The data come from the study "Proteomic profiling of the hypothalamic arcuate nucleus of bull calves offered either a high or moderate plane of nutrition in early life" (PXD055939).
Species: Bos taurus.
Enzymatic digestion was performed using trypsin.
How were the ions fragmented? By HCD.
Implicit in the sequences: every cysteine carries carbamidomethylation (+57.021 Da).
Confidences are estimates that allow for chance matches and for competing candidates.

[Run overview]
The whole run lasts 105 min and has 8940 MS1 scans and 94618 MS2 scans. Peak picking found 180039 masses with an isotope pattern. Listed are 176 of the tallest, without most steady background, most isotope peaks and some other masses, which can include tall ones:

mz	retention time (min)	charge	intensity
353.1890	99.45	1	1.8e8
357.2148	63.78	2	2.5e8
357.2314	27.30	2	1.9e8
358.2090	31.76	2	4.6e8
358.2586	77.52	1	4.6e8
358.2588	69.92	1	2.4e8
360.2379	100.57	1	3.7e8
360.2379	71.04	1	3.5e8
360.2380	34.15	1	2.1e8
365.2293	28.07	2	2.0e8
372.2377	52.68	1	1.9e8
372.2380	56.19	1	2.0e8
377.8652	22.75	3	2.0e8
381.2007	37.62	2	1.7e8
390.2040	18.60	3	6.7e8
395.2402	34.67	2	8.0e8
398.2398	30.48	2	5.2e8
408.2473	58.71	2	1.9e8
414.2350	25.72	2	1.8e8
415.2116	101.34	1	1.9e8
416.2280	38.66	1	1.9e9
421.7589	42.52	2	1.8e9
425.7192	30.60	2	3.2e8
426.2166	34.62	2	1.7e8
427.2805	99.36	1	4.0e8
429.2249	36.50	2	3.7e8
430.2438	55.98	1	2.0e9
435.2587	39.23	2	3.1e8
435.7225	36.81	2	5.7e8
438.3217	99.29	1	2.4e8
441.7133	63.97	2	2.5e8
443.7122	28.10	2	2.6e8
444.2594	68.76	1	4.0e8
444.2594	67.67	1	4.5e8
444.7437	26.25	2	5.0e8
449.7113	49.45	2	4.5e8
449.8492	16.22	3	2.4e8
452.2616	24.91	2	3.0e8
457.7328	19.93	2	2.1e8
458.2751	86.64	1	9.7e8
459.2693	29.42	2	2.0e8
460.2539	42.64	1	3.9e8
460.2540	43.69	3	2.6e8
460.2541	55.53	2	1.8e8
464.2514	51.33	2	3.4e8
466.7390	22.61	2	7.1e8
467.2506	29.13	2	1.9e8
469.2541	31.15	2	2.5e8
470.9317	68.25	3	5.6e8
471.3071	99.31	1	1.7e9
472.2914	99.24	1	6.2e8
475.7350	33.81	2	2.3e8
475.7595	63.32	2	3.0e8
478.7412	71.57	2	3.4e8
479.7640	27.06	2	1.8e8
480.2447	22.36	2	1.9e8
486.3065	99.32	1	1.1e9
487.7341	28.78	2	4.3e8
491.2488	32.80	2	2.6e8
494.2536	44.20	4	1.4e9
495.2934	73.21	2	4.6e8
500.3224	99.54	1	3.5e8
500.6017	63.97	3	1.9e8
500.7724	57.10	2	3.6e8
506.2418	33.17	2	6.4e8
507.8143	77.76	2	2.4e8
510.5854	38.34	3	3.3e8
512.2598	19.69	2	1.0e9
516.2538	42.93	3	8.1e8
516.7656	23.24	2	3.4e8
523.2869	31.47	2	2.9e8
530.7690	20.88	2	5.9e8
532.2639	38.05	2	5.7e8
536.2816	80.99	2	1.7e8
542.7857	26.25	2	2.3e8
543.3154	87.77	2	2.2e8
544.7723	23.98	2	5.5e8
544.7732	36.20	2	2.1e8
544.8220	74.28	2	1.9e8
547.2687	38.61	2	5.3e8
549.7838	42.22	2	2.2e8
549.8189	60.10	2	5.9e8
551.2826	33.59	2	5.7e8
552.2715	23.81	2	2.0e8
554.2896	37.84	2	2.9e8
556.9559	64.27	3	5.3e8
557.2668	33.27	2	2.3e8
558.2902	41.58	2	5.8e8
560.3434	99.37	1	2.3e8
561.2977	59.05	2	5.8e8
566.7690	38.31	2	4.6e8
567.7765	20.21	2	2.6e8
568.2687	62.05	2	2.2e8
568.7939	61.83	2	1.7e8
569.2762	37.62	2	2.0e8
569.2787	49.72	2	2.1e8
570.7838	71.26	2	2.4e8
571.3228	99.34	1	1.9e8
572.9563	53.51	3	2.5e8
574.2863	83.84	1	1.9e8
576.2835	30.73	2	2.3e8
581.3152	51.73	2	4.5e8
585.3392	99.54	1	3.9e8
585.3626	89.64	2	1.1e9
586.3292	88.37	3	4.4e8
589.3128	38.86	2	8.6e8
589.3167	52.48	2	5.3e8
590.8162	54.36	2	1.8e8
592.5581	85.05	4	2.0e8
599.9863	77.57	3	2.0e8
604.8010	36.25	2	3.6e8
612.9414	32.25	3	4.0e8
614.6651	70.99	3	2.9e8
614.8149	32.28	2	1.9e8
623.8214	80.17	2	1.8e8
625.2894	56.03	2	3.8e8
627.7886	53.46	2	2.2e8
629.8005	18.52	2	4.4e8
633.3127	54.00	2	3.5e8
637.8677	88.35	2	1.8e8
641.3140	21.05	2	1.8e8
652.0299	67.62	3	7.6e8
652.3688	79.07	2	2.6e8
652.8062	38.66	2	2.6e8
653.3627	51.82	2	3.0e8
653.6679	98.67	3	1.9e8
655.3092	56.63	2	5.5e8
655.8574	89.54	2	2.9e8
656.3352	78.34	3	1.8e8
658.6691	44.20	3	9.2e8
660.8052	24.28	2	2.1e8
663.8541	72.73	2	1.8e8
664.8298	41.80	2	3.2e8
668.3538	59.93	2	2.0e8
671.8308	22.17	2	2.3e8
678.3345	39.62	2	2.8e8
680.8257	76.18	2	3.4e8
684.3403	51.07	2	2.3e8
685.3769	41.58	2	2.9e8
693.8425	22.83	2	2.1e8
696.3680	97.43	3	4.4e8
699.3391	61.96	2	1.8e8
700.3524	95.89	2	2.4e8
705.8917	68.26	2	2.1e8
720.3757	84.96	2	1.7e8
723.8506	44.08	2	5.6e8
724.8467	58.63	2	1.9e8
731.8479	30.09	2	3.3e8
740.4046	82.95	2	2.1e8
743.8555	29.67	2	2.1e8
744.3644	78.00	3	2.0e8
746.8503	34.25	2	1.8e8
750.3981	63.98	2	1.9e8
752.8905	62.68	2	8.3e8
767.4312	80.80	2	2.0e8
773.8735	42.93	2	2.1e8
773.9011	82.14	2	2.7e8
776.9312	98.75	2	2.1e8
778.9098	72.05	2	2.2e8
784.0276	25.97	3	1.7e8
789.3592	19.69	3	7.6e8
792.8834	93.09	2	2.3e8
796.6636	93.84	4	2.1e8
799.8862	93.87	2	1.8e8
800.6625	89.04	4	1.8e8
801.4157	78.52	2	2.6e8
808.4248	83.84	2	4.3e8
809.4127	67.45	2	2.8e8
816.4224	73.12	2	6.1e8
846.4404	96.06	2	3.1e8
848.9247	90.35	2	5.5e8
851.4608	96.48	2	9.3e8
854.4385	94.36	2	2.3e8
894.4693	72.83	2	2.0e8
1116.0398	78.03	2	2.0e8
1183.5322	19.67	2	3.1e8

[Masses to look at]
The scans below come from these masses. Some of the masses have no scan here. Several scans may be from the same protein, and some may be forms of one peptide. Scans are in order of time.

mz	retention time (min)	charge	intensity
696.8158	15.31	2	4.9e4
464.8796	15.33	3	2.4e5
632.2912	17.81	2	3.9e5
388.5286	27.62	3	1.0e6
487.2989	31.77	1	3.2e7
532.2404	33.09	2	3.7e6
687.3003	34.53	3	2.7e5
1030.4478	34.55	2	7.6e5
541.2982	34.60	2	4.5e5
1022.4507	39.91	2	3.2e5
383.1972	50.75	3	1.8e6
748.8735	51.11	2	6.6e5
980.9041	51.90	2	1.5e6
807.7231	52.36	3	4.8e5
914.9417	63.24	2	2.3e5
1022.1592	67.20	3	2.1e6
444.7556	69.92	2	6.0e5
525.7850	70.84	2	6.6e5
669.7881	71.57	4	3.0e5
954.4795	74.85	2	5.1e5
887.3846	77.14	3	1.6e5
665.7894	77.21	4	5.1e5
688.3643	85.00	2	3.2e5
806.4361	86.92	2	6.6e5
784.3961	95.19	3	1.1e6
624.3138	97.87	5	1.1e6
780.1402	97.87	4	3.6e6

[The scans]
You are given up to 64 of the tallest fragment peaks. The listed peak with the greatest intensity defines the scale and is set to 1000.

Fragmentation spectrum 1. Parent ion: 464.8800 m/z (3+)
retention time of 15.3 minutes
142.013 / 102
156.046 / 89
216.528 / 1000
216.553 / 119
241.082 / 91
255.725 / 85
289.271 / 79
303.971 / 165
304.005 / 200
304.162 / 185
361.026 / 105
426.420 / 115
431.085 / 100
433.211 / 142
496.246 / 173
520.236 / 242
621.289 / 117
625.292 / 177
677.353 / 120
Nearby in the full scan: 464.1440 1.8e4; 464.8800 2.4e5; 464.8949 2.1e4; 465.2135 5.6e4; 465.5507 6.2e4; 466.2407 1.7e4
Fragment annotation:
mz,ion
241.082,b2-H2O+
304.162,y2+
433.211,y3+
496.246,b4-H2O+
520.236,y4+
621.289,y5+
625.292,b5-H2O+
Best match: EEVREETSEER
Confidence: 0.90

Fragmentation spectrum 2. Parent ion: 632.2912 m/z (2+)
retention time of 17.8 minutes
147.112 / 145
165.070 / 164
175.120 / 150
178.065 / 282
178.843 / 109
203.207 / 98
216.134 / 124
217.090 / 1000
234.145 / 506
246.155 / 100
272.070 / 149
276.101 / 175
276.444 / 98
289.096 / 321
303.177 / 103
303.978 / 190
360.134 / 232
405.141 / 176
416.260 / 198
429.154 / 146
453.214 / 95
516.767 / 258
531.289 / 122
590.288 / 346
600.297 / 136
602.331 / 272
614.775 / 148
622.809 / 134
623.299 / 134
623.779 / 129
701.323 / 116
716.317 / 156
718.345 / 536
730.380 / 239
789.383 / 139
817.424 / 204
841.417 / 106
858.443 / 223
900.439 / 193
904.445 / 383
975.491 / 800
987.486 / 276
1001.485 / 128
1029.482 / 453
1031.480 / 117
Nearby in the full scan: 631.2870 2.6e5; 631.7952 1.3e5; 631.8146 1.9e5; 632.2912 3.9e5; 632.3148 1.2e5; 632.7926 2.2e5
Fragment annotation:
mz,ion
175.120,y1+
246.155,y2+
272.070,b2-NH3+
289.096,b2+
360.134,b3+
429.154,b4-H2O+
590.288,y6+
623.779,prec-NH3++
701.323,y7-NH3+
718.345,y7+
817.424,y8+
904.445,y9+
975.491,y10+
Best match: CQASVQGASEAR
Confidence: 0.99

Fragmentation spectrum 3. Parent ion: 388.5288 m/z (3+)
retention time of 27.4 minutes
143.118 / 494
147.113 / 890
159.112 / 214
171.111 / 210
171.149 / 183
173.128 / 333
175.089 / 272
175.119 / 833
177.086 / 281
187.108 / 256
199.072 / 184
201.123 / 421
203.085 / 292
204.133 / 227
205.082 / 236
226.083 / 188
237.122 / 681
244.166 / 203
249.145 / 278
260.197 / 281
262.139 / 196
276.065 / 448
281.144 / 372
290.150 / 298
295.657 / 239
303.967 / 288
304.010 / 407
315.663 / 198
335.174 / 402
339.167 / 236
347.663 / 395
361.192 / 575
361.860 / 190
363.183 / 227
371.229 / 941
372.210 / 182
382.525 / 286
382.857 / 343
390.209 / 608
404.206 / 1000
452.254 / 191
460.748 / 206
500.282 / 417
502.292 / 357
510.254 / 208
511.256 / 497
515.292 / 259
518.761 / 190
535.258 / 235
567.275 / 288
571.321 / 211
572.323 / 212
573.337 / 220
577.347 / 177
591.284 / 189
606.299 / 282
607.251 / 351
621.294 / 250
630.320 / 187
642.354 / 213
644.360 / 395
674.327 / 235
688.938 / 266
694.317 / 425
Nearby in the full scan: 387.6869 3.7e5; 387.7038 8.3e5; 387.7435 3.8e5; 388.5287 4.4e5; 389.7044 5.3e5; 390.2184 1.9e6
Fragment annotation:
mz,ion
147.113,y1+
226.083,b2-H2O+
281.144,y4-H2O++
290.150,y4++
315.663,y5-CH4SO++
339.167,b3-H2O+
347.663,y5++
382.525,prec-H2O+++
382.857,prec-NH3+++
404.206,y6++
452.254,b4-H2O+
460.748,y7++
515.292,y4-CH4SO+
567.275,b5-H2O+
630.320,y5-CH4SO+
694.317,y5+
Best match: QDILDEM(+15.99)RK
Confidence: 0.98

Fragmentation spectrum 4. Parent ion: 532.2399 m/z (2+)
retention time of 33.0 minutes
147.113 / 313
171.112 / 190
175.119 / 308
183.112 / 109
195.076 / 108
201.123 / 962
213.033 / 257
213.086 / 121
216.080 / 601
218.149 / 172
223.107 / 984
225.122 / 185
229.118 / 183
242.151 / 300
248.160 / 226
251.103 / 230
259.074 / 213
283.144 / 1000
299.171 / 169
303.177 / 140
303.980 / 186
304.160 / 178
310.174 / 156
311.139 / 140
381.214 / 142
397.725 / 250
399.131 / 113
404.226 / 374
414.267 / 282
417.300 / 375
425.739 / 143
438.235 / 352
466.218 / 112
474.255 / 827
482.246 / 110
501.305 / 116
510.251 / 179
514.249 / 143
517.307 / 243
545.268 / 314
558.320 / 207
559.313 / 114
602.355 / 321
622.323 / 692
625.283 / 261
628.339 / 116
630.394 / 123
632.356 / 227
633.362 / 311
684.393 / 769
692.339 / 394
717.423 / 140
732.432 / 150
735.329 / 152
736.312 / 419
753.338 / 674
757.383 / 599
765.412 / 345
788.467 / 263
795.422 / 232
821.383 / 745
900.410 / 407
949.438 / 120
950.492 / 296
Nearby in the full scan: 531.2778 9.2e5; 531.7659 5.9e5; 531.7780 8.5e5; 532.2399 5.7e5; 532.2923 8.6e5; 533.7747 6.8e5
Fragment annotation:
mz,ion
147.113,y1+
283.144,a2+
310.174,y2+
311.139,b2+
381.214,y3+
510.251,y4+
625.283,y5+
735.329,y6-H2O+
736.312,y6-NH3+
753.338,y6+
900.410,y7+
Best match: YFQDEAYK
Confidence: 0.99
Likely interfering peptide: LGQYTSPVAK (2+, m/z 532.29): b2+ 171.112, y2+ 218.149, b3+ 299.171, y5+ 501.305, y7+ 765.412, y9+ 950.492

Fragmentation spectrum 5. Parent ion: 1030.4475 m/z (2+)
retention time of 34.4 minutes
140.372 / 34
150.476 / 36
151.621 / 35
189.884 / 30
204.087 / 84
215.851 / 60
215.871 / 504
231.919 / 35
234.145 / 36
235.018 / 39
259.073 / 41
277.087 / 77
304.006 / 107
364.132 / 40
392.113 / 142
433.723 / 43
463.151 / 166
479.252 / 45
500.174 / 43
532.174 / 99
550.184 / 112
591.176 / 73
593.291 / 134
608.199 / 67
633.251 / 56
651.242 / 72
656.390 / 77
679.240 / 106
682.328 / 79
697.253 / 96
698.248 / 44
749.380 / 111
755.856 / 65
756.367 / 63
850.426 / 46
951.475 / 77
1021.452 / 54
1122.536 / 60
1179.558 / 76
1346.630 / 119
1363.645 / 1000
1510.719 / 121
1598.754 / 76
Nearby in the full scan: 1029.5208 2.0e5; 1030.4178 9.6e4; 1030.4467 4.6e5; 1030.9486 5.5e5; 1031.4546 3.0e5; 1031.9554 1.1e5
Fragment annotation:
mz,ion
234.145,y2+
259.073,b2-H2O+
277.087,b2+
392.113,b3+
463.151,b4+
479.252,y5+
532.174,b5-H2O+
550.184,b5+
593.291,y6+
633.251,b6-CH4SO+
679.240,b6-H2O+
682.328,y15++
697.253,b6+
749.380,y8+
755.856,y16++
850.426,y9+
951.475,y10+
1021.452,prec-H2O++
1122.536,y12+
1179.558,y13+
1346.630,y15-NH3+
1363.645,y15+
1510.719,y16+
Best match: M(+15.99)EDASFPSGGNTTGVNSASSK
Confidence: 0.99

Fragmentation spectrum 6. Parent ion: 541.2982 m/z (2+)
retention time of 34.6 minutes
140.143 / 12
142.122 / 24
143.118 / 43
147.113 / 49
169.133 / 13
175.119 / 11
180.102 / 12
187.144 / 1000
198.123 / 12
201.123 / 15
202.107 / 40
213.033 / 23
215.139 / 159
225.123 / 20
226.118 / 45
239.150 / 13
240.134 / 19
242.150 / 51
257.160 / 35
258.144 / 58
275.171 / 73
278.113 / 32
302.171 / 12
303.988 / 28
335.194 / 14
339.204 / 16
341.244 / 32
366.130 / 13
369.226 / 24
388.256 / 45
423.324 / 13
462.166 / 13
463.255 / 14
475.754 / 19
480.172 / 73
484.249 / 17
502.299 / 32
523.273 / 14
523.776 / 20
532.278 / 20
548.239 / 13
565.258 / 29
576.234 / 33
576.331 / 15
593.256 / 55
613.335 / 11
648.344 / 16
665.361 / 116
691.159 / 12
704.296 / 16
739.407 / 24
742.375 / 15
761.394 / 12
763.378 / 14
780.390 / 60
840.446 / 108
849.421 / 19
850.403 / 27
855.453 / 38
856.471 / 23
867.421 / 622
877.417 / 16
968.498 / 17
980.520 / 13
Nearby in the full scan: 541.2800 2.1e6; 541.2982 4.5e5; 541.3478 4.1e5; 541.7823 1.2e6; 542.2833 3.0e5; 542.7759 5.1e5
Fragment annotation:
mz,ion
147.113,y1+
225.123,b2-NH3+
242.150,b2+
335.194,y3+
463.255,y4+
475.754,y8-H2O++
576.331,y5+
739.407,y6+
840.446,y7+
968.498,y8+
Best match: IQTYLQSTK
Confidence: 0.90

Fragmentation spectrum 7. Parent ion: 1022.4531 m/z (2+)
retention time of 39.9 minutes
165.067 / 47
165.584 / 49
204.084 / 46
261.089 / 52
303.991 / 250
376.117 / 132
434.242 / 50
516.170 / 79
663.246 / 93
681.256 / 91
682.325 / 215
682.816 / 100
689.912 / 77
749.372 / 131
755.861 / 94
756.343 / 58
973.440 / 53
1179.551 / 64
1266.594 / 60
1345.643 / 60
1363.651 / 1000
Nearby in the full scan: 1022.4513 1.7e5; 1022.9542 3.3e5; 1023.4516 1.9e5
Relative to scan 5, the neutral mass is about 15.99 Da lighter. The peaks in common include scan 5's y8+, y13+, y15+, y15++ and y16++. Moved by the same mass: scan 5's b3+ to 376.117, b6+ to 681.256.
Fragment annotation:
mz,ion
261.089,b2+
376.117,b3+
516.170,b5-H2O+
663.246,b6-H2O+
681.256,b6+
682.325,y15++
749.372,y8+
755.861,y16++
1179.551,y13+
1266.594,y14+
1345.643,y15-H2O+
1363.651,y15+
Best match: MEDASFPSGGNTTGVNSASSK
Confidence: 0.90

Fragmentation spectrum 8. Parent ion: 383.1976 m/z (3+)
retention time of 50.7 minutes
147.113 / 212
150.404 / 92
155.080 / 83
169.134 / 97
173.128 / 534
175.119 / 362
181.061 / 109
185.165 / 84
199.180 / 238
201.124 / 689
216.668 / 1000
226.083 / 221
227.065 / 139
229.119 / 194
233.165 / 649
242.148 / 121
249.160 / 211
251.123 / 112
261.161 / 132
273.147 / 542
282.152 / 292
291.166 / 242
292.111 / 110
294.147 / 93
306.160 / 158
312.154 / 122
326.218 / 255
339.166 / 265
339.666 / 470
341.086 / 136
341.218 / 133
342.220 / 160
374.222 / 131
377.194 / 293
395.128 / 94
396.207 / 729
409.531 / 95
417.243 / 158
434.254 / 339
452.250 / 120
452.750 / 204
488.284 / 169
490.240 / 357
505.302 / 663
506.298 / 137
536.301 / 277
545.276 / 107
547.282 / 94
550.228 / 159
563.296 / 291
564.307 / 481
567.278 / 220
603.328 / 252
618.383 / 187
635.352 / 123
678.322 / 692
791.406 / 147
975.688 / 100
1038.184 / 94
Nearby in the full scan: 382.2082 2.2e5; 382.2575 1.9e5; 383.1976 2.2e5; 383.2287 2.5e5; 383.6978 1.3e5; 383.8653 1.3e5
Against scan 3, this peptide measures about 15.99 Da lighter. Recurring here: scan 3's y1+. Moved by the same mass, divided by the ion's charge: that scan's y4++ to 282.152, y5+ to 678.322, y5++ to 339.666, y6++ to 396.207, y7++ to 452.750.
Fragment annotation:
mz,ion
147.113,y1+
226.083,b2-H2O+
227.065,b2-NH3+
273.147,y4-H2O++
282.152,y4++
339.166,b3-H2O+
339.666,y5++
377.194,prec-H2O+++
396.207,y6++
434.254,y3+
452.250,b4-H2O+
452.750,y7++
563.296,y4+
567.278,b5-H2O+
678.322,y5+
791.406,y6+
Best match: QDILDEMRK
Confidence: 0.99

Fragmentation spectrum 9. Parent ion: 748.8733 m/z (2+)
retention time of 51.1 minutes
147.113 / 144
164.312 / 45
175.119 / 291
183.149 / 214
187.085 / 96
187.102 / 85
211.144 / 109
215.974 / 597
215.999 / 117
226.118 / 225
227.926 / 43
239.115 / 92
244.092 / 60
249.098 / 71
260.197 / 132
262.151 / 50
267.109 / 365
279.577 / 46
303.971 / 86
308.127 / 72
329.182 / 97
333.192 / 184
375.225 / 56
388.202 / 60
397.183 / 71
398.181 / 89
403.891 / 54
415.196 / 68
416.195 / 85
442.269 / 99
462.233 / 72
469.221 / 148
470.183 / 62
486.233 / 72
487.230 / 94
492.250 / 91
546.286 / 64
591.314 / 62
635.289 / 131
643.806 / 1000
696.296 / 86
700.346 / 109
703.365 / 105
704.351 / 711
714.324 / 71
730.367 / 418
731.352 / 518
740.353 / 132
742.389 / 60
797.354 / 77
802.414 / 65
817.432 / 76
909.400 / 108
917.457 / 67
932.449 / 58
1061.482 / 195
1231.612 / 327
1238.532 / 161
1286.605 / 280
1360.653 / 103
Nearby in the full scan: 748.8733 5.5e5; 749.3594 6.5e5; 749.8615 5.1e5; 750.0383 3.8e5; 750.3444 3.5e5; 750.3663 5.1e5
Fragment annotation:
mz,ion
147.113,y1+
183.149,a2+
211.144,b2+
333.192,y2+
415.196,VEW internal
462.233,y3+
635.289,y10-NH3++
643.806,y10++
700.346,y11++
740.353,prec-NH3++
817.432,y6+
932.449,y7+
1061.482,y8+
1286.605,y10+
Best match: PLPQEDQQVEWK
Confidence: 0.99

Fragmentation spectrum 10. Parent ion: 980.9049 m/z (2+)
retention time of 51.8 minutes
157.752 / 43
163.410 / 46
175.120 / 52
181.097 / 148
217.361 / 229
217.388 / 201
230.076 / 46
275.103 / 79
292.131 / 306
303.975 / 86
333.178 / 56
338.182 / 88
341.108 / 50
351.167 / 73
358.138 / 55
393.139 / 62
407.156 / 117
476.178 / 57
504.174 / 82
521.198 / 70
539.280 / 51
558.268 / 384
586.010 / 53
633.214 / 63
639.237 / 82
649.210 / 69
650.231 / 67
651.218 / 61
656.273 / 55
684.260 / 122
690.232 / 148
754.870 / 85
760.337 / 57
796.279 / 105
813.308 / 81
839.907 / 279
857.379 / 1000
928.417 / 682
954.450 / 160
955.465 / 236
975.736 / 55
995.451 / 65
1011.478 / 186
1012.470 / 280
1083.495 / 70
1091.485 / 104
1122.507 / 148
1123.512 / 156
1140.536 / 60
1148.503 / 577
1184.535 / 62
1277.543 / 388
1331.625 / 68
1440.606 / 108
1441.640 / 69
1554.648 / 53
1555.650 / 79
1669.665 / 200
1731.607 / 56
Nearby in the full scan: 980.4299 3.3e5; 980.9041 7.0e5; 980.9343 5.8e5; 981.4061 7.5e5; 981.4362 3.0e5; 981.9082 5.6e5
Fragment annotation:
mz,ion
175.120,y1+
230.076,DN internal
275.103,b2-NH3+
292.131,b2+
338.182,y2+
358.138,QDN internal
393.139,DNY internal
407.156,b3+
504.174,b4-NH3+
521.198,b4+
558.268,y4+
656.273,y5-NH3+
684.260,b5+
796.279,b6-NH3+
813.308,b6+
857.379,y7+
928.417,y8+
1091.485,y9+
1148.503,y10+
1277.543,y11+
1440.606,y12+
1554.648,y13+
1555.650,y13+ 13C
1669.665,y14+
Best match: YQDNYEGYAPSDGYYR
Confidence: 0.99

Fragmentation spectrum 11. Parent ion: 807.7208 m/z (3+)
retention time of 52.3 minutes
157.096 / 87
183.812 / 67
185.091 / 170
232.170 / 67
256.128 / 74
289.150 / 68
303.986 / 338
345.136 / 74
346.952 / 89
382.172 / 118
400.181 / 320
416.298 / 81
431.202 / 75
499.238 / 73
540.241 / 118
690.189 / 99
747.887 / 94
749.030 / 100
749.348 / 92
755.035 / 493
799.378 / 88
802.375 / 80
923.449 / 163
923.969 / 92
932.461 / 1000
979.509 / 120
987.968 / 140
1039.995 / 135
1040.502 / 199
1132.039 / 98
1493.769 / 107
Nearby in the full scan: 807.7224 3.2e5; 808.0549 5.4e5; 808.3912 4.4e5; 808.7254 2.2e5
Fragment annotation:
mz,ion
157.096,GV internal
185.091,PS internal
256.128,b3+
400.181,PSSQ internal
416.298,y3+
540.241,b6-H2O+
923.449,y17-H2O++
932.461,y17++
979.509,y8+
987.968,y18-NH3++
1039.995,y19++
1040.502,y19++ 13C
1132.039,y21++
1493.769,y13+
Best match: SAPSSQPSAN(+0.98)GVQTEGLDYDRLK
Confidence: 0.75

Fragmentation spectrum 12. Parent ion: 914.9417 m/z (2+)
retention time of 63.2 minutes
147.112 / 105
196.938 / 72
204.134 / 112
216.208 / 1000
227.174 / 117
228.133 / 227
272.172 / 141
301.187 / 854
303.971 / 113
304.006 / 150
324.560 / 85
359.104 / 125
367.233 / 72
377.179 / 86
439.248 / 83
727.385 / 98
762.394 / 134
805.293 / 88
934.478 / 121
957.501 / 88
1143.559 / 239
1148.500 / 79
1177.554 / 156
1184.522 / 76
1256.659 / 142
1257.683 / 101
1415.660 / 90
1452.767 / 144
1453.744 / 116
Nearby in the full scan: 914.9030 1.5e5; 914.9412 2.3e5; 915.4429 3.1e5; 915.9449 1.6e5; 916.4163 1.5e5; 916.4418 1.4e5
Fragment annotation:
mz,ion
147.112,y1+
204.134,y2+
228.133,GGL internal
301.187,y3+
359.104,b3-H2O+
367.233,PVLG internal
957.501,y11+
1143.559,y13+
1256.659,y14+
1452.767,y16+
Best match: ESCPVLGEGGDSGGLIPGK
Confidence: 0.90

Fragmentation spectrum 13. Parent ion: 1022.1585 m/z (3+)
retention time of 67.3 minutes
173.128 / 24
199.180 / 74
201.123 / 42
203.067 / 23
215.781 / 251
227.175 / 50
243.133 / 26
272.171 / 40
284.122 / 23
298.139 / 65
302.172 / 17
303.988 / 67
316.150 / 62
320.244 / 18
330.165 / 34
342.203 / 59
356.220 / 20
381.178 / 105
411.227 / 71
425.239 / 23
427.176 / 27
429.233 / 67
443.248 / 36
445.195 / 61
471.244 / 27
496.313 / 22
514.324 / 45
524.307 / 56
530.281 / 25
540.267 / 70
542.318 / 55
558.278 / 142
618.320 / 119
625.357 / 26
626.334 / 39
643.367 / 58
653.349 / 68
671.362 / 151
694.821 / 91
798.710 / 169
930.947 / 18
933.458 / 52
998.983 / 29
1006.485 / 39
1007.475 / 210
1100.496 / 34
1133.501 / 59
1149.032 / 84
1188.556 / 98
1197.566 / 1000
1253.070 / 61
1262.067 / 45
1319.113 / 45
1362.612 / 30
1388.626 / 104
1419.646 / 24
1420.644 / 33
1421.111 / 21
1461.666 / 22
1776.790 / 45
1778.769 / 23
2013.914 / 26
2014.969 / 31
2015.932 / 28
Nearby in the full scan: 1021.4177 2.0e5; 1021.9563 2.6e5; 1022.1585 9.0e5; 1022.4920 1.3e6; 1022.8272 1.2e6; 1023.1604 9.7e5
Fragment annotation:
mz,ion
173.128,SL-CO internal
199.180,a2+
201.123,SL internal
203.067,DS internal
227.175,b2+
243.133,LE internal
284.122,PGE internal
298.139,LDS-H2O internal
316.150,LDS internal
330.165,SLE internal
342.203,b3+
381.178,EPPG internal
411.227,b4-H2O+
429.233,b4+
445.195,DSLE internal
514.324,a5+
524.307,b5-H2O+
542.318,b5+
618.320,y5+
643.367,a6+
653.349,b6-H2O+
671.362,b6+
694.821,y12++
933.458,y8+
1007.475,y19++
1100.496,y21++
1149.032,y22++
1188.556,y23-H2O++
1197.566,y23++
1253.070,y24-H2O++
1262.067,y24++
1388.626,y12+
1419.646,y27++
2013.914,y19+
Best match: LLDSLEPPGEPGPSSSIPENDTVDGREEK
Confidence: 0.90

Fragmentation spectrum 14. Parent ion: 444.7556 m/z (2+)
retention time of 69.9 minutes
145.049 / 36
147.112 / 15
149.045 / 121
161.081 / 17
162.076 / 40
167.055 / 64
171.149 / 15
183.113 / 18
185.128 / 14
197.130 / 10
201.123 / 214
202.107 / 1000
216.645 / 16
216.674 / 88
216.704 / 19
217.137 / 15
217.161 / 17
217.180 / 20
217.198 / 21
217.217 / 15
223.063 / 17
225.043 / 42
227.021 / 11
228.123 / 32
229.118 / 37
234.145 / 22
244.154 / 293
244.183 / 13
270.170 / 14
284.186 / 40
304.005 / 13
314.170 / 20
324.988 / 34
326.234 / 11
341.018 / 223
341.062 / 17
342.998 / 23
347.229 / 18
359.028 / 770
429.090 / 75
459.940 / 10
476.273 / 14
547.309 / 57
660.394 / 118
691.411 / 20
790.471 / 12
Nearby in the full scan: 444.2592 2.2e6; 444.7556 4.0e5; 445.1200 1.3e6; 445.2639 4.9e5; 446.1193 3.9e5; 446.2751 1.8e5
Fragment annotation:
mz,ion
147.112,y1+
201.123,a2+
229.118,b2+
234.145,y2+
347.229,y3+
476.273,y4+
547.309,y5+
660.394,y6+
Best match: DILAELSK
Confidence: 0.90

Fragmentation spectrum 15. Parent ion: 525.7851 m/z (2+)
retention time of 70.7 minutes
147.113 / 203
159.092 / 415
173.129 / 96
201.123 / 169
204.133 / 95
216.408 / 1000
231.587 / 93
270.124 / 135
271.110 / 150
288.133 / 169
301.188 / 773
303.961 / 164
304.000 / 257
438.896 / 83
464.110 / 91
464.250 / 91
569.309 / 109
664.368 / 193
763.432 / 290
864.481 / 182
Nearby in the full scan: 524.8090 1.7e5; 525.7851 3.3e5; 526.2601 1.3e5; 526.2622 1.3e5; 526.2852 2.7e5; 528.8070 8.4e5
Fragment annotation:
mz,ion
147.113,y1+
159.092,immonium W
173.129,TV-CO internal
201.123,TV internal
204.133,y2+
270.124,b2-H2O+
288.133,b2+
301.188,y3+
464.250,y4+
569.309,b5-H2O+
664.368,y6+
763.432,y7+
864.481,y8+
Best match: WTVSLYPGK
Confidence: 0.99

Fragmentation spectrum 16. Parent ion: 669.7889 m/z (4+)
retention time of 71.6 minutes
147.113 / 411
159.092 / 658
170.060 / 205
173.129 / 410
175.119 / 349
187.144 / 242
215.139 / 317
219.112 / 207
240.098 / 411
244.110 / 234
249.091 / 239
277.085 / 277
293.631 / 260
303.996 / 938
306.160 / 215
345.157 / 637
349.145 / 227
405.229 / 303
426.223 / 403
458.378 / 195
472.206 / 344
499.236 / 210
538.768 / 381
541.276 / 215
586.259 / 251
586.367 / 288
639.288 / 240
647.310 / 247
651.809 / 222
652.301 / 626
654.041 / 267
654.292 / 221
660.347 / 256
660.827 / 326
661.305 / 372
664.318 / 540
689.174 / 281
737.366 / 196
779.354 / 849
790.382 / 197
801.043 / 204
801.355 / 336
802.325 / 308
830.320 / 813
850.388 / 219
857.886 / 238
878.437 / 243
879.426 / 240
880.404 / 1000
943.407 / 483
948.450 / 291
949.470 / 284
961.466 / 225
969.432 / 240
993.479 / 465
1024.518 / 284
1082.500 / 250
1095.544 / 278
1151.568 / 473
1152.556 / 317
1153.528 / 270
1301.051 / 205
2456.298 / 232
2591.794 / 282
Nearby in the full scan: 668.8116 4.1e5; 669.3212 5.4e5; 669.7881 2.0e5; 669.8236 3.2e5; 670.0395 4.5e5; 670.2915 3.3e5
Fragment annotation:
mz,ion
175.119,y1+
249.091,a2+
277.085,b2+
293.631,y5++
349.145,y6-H2O++
426.223,y4+
472.206,y8++
586.259,y5+
802.325,b13-NH3++
830.320,y7+
857.886,y14++
943.407,y8+
Best match: M(+15.99)EDEEQLAHQYETIIDECGHGR
Confidence: 0.90

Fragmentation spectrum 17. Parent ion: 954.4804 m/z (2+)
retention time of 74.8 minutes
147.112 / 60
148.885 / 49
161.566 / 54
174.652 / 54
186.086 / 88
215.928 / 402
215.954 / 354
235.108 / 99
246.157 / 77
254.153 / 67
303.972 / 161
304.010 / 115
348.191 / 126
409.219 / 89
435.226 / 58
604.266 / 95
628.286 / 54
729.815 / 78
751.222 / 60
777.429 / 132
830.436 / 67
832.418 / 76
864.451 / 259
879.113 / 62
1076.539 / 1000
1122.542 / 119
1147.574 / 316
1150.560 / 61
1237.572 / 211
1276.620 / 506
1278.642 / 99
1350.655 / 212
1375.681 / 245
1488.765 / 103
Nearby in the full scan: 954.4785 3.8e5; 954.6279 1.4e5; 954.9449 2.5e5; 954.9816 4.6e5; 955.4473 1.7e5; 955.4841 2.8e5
Fragment annotation:
mz,ion
186.086,b2+
235.108,SF internal
348.191,SFL internal
409.219,y3+
435.226,TVAY internal
777.429,y7+
832.418,b8+
864.451,y8+
1076.539,y10+
1147.574,y11+
1276.620,y12+
1375.681,y13+
1488.765,y14+
Best match: GQSFLVEAPDSPATVAYR
Confidence: 0.99
Likely interfering peptide: AEDGSVIDYELIDQDAR (2+, m/z 954.95): y2+ 246.157, y5+ 604.266, y7+ 830.436, y9+ 1122.542, y10+ 1237.572, y11+ 1350.655

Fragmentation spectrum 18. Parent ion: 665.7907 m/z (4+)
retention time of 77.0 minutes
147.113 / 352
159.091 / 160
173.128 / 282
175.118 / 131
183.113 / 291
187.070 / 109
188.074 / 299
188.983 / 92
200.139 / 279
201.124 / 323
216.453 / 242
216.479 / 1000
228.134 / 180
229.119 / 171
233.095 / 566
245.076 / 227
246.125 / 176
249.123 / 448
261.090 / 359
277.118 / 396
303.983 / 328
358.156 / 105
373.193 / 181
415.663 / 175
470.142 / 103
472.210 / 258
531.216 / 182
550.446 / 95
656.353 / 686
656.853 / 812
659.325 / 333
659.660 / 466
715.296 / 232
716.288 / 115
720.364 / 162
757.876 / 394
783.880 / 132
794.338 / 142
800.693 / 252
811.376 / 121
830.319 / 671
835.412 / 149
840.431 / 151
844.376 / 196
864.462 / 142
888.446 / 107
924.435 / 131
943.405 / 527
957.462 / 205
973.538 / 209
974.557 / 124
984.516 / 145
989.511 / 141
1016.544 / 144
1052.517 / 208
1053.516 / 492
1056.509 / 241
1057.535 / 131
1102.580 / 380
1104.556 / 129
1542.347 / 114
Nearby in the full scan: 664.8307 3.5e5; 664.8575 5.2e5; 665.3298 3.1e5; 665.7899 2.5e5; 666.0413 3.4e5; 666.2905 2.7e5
Compared with scan 16, the neutral mass is about 15.99 Da lighter. Recurring here: scan 16's y1+, y7+, y8+ and y8++. Moved by the same mass: scan 16's b2+ to 261.090.
Fragment annotation:
mz,ion
175.118,y1+
233.095,a2+
261.090,b2+
358.156,y6++
415.663,y7++
472.210,y8++
715.296,y6+
800.693,y20+++
830.319,y7+
943.405,y8+
1056.509,y9+
Best match: MEDEEQLAHQYETIIDECGHGR
Confidence: 0.90

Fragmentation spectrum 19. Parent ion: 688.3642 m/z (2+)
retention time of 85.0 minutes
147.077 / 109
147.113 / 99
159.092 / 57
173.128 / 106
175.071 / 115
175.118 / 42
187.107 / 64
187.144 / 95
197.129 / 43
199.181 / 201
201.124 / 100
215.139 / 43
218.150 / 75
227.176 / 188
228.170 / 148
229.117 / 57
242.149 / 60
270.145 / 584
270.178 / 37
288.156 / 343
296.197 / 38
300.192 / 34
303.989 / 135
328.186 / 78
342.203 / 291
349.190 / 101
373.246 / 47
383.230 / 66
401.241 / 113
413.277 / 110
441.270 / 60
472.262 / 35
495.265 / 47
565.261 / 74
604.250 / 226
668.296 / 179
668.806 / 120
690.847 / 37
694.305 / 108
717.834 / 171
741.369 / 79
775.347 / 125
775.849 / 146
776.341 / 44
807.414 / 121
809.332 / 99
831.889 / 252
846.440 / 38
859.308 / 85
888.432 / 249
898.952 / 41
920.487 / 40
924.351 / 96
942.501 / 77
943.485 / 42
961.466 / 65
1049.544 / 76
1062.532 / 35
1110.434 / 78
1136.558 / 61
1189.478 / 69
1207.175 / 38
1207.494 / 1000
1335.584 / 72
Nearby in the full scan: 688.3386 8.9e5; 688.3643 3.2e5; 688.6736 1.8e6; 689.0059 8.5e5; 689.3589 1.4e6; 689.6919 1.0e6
Fragment annotation:
mz,ion
173.128,a2+
175.118,y1+
201.124,b2+
296.197,b3-H2O+
694.305,y5+
807.414,y6+
961.466,y8+
1062.532,y9+
Best match: LSLTGPLDFEQR
Confidence: 0.90
Likely interfering peptide: SSILLDVKPWDDETDMAK (3+, m/z 688.34): y1+ 147.113, b2+ 175.071, y2+ 218.150, b3+ 288.156, y3+ 349.190, b4+ 401.241, y5+ 565.261, y7+ 809.332, y9+ 1110.434, y10+ 1207.494, y11+ 1335.584

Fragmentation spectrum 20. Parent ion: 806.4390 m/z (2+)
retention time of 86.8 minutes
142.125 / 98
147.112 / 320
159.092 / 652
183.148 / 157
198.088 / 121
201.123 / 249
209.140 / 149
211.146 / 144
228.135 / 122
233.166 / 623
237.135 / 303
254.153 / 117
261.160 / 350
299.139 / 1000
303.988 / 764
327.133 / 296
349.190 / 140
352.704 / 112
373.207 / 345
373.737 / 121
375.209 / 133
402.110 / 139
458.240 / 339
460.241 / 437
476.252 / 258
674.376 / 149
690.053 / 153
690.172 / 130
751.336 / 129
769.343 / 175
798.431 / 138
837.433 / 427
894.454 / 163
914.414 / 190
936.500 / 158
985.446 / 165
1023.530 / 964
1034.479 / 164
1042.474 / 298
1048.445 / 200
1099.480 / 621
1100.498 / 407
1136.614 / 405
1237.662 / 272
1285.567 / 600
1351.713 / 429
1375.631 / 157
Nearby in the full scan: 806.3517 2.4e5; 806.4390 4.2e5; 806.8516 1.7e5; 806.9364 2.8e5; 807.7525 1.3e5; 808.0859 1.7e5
Fragment annotation:
mz,ion
147.112,y1+
201.123,IS internal
228.135,LN internal
233.166,a2+
261.160,b2+
373.207,y3+
375.209,b3+
458.240,b4-H2O+
460.241,y4+
476.252,b4+
674.376,y6+
837.433,y7+
936.500,y8+
1023.530,y9+
1136.614,y10+
1237.662,y11+
1351.713,y12+
Best match: FLNTISVYTLSPEK
Confidence: 0.99
Likely interfering peptide: YYWGGAYTWDMAK (2+, m/z 806.35): b2+ 327.133, y3+ 349.190, y8+ 985.446, y10+ 1099.480, y11+ 1285.567

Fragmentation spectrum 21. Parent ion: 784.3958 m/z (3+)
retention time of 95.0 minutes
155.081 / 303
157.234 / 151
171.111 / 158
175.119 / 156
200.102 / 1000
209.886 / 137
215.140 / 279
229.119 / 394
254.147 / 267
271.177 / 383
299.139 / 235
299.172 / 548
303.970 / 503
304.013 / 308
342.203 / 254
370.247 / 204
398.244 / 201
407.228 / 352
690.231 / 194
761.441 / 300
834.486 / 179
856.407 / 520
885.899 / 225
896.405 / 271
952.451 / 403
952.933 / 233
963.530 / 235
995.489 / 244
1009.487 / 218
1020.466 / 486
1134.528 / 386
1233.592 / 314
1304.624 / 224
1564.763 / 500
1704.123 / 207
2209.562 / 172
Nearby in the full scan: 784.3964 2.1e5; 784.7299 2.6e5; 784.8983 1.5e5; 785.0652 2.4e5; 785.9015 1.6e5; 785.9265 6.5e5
Fragment annotation:
mz,ion
171.111,AV internal
200.102,b3+
229.119,VE internal
271.177,a4+
299.172,b4+
342.203,VEL internal
370.247,a5+
398.244,b5+
407.228,y3+
856.407,y14++
1020.466,y8+
1134.528,y9+
1233.592,y10+
1304.624,y11+
1564.763,y13+
Best match: GAAVVELFPYAVNPDHYTPYK
Confidence: 0.99

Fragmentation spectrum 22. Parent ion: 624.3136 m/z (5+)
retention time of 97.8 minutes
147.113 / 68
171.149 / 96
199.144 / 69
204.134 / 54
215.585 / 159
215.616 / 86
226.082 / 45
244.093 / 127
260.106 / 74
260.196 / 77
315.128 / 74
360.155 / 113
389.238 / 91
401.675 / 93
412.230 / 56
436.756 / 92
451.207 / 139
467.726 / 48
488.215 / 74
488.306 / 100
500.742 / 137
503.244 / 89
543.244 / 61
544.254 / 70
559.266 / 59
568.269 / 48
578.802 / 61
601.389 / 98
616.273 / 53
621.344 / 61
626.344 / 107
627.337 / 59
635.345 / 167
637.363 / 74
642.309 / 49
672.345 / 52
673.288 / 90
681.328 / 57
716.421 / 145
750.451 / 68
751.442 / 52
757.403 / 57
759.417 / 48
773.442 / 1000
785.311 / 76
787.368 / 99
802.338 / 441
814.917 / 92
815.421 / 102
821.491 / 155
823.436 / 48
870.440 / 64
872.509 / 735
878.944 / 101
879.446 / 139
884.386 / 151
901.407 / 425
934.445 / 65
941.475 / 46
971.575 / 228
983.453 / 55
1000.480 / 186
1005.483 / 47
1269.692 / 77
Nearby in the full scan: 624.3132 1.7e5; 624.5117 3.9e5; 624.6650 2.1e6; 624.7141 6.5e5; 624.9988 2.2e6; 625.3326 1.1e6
Fragment annotation:
mz,ion
147.113,y1+
204.134,y2+
412.230,y4+
467.726,y8++
503.244,y9++
559.266,y5+
578.802,b10++
616.273,y11-NH3++
626.344,b11-H2O++
635.345,b11++
672.345,y6+
681.328,y12++
757.403,b13++
787.368,y7+
814.917,b14++
815.421,b14++ 13C
870.440,b15-NH3++
878.944,b15++
879.446,b15++ 13C
934.445,y8+
1005.483,y9+
1269.692,b11+
Best match: IKVDEFVTHSLPFDQINEAFDLM(+15.99)HAGK
Confidence: 0.99
Likely interfering peptide: MQVNAEEVVVGDLVEIK (3+, m/z 624.66): b2+ 260.106, y2+ 260.196, y3+ 389.238, y4+ 488.306, b5+ 544.254, y5+ 601.389, y6+ 716.421, y7+ 773.442, b7+ 802.338, y8+ 872.509, b8+ 901.407, y9+ 971.575, b9+ 1000.480

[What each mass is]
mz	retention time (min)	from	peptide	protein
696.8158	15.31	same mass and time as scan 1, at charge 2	EEVREETSEER	RNF123
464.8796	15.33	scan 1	EEVREETSEER	RNF123
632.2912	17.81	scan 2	CQASVQGASEAR	POMGNT2
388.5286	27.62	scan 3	QDILDEM(+15.99)RK	ENAH
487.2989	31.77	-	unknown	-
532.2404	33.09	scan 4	YFQDEAYK	SV2B
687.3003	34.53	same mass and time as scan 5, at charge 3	M(+15.99)EDASFPSGGNTTGVNSASSK	ENAH
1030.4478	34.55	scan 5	M(+15.99)EDASFPSGGNTTGVNSASSK	ENAH
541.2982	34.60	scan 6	IQTYLQSTK	CMPK1
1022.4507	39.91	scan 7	MEDASFPSGGNTTGVNSASSK	ENAH
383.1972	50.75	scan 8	QDILDEMRK	ENAH
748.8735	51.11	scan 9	PLPQEDQQVEWK	ACP6
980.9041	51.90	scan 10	YQDNYEGYAPSDGYYR	SV2B
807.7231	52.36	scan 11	SAPSSQPSAN(+0.98)GVQTEGLDYDRLK (uncertain)	ENAH, if the peptide is right
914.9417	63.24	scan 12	ESCPVLGEGGDSGGLIPGK	HEATR5B
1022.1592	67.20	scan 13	LLDSLEPPGEPGPSSSIPENDTVDGREEK	TFG
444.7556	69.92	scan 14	DILAELSK	RNF123
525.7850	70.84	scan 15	WTVSLYPGK	POMGNT2
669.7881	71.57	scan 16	M(+15.99)EDEEQLAHQYETIIDECGHGR	SV2B
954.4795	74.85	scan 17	GQSFLVEAPDSPATVAYR	NUBP1
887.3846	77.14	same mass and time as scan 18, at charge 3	MEDEEQLAHQYETIIDECGHGR	SV2B
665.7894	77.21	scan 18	MEDEEQLAHQYETIIDECGHGR	SV2B
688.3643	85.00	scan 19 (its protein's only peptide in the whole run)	LSLTGPLDFEQR	DCHS1 (rests on one peptide)
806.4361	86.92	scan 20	FLNTISVYTLSPEK	ACP6
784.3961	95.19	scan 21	GAAVVELFPYAVNPDHYTPYK	POMGNT2
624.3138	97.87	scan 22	IKVDEFVTHSLPFDQINEAFDLM(+15.99)HAGK	ADH5
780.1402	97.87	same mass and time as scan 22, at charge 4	IKVDEFVTHSLPFDQINEAFDLM(+15.99)HAGK	ADH5

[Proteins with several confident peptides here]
- Scans 1 and 14: 2 peptides of E3 ubiquitin-protein ligase RNF123 (RNF123, E1BL26). These scans cover residues 469-479 and 798-805 of its 1313 residues.
- Scans 2, 15 and 21: 3 peptides of Protein O-linked-mannose beta-1,4-N-acetylglucosaminyltransferase 2 (POMGNT2, Q5NDF2). These scans cover residues 358-378, 476-484 and 490-501 of its 580 residues.
- Scans 3, 5, 7 and 8: 2 peptides of Protein enabled homolog (ENAH, F1N214). These scans cover residues 634-654 and 766-774 of its 797 residues. Scan 11 may belong here too.
- Scans 4, 10, 16 and 18: 3 peptides of Synaptic vesicle glycoprotein 2B (SV2B, A0A3Q1MJD3). These scans cover residues 6-21, 85-106 and 417-424 of its 697 residues.
- Scans 9 and 20: 2 peptides of Lysophosphatidic acid phosphatase type 6 (ACP6, A6H757). These scans cover residues 67-78 and 399-412 of its 429 residues.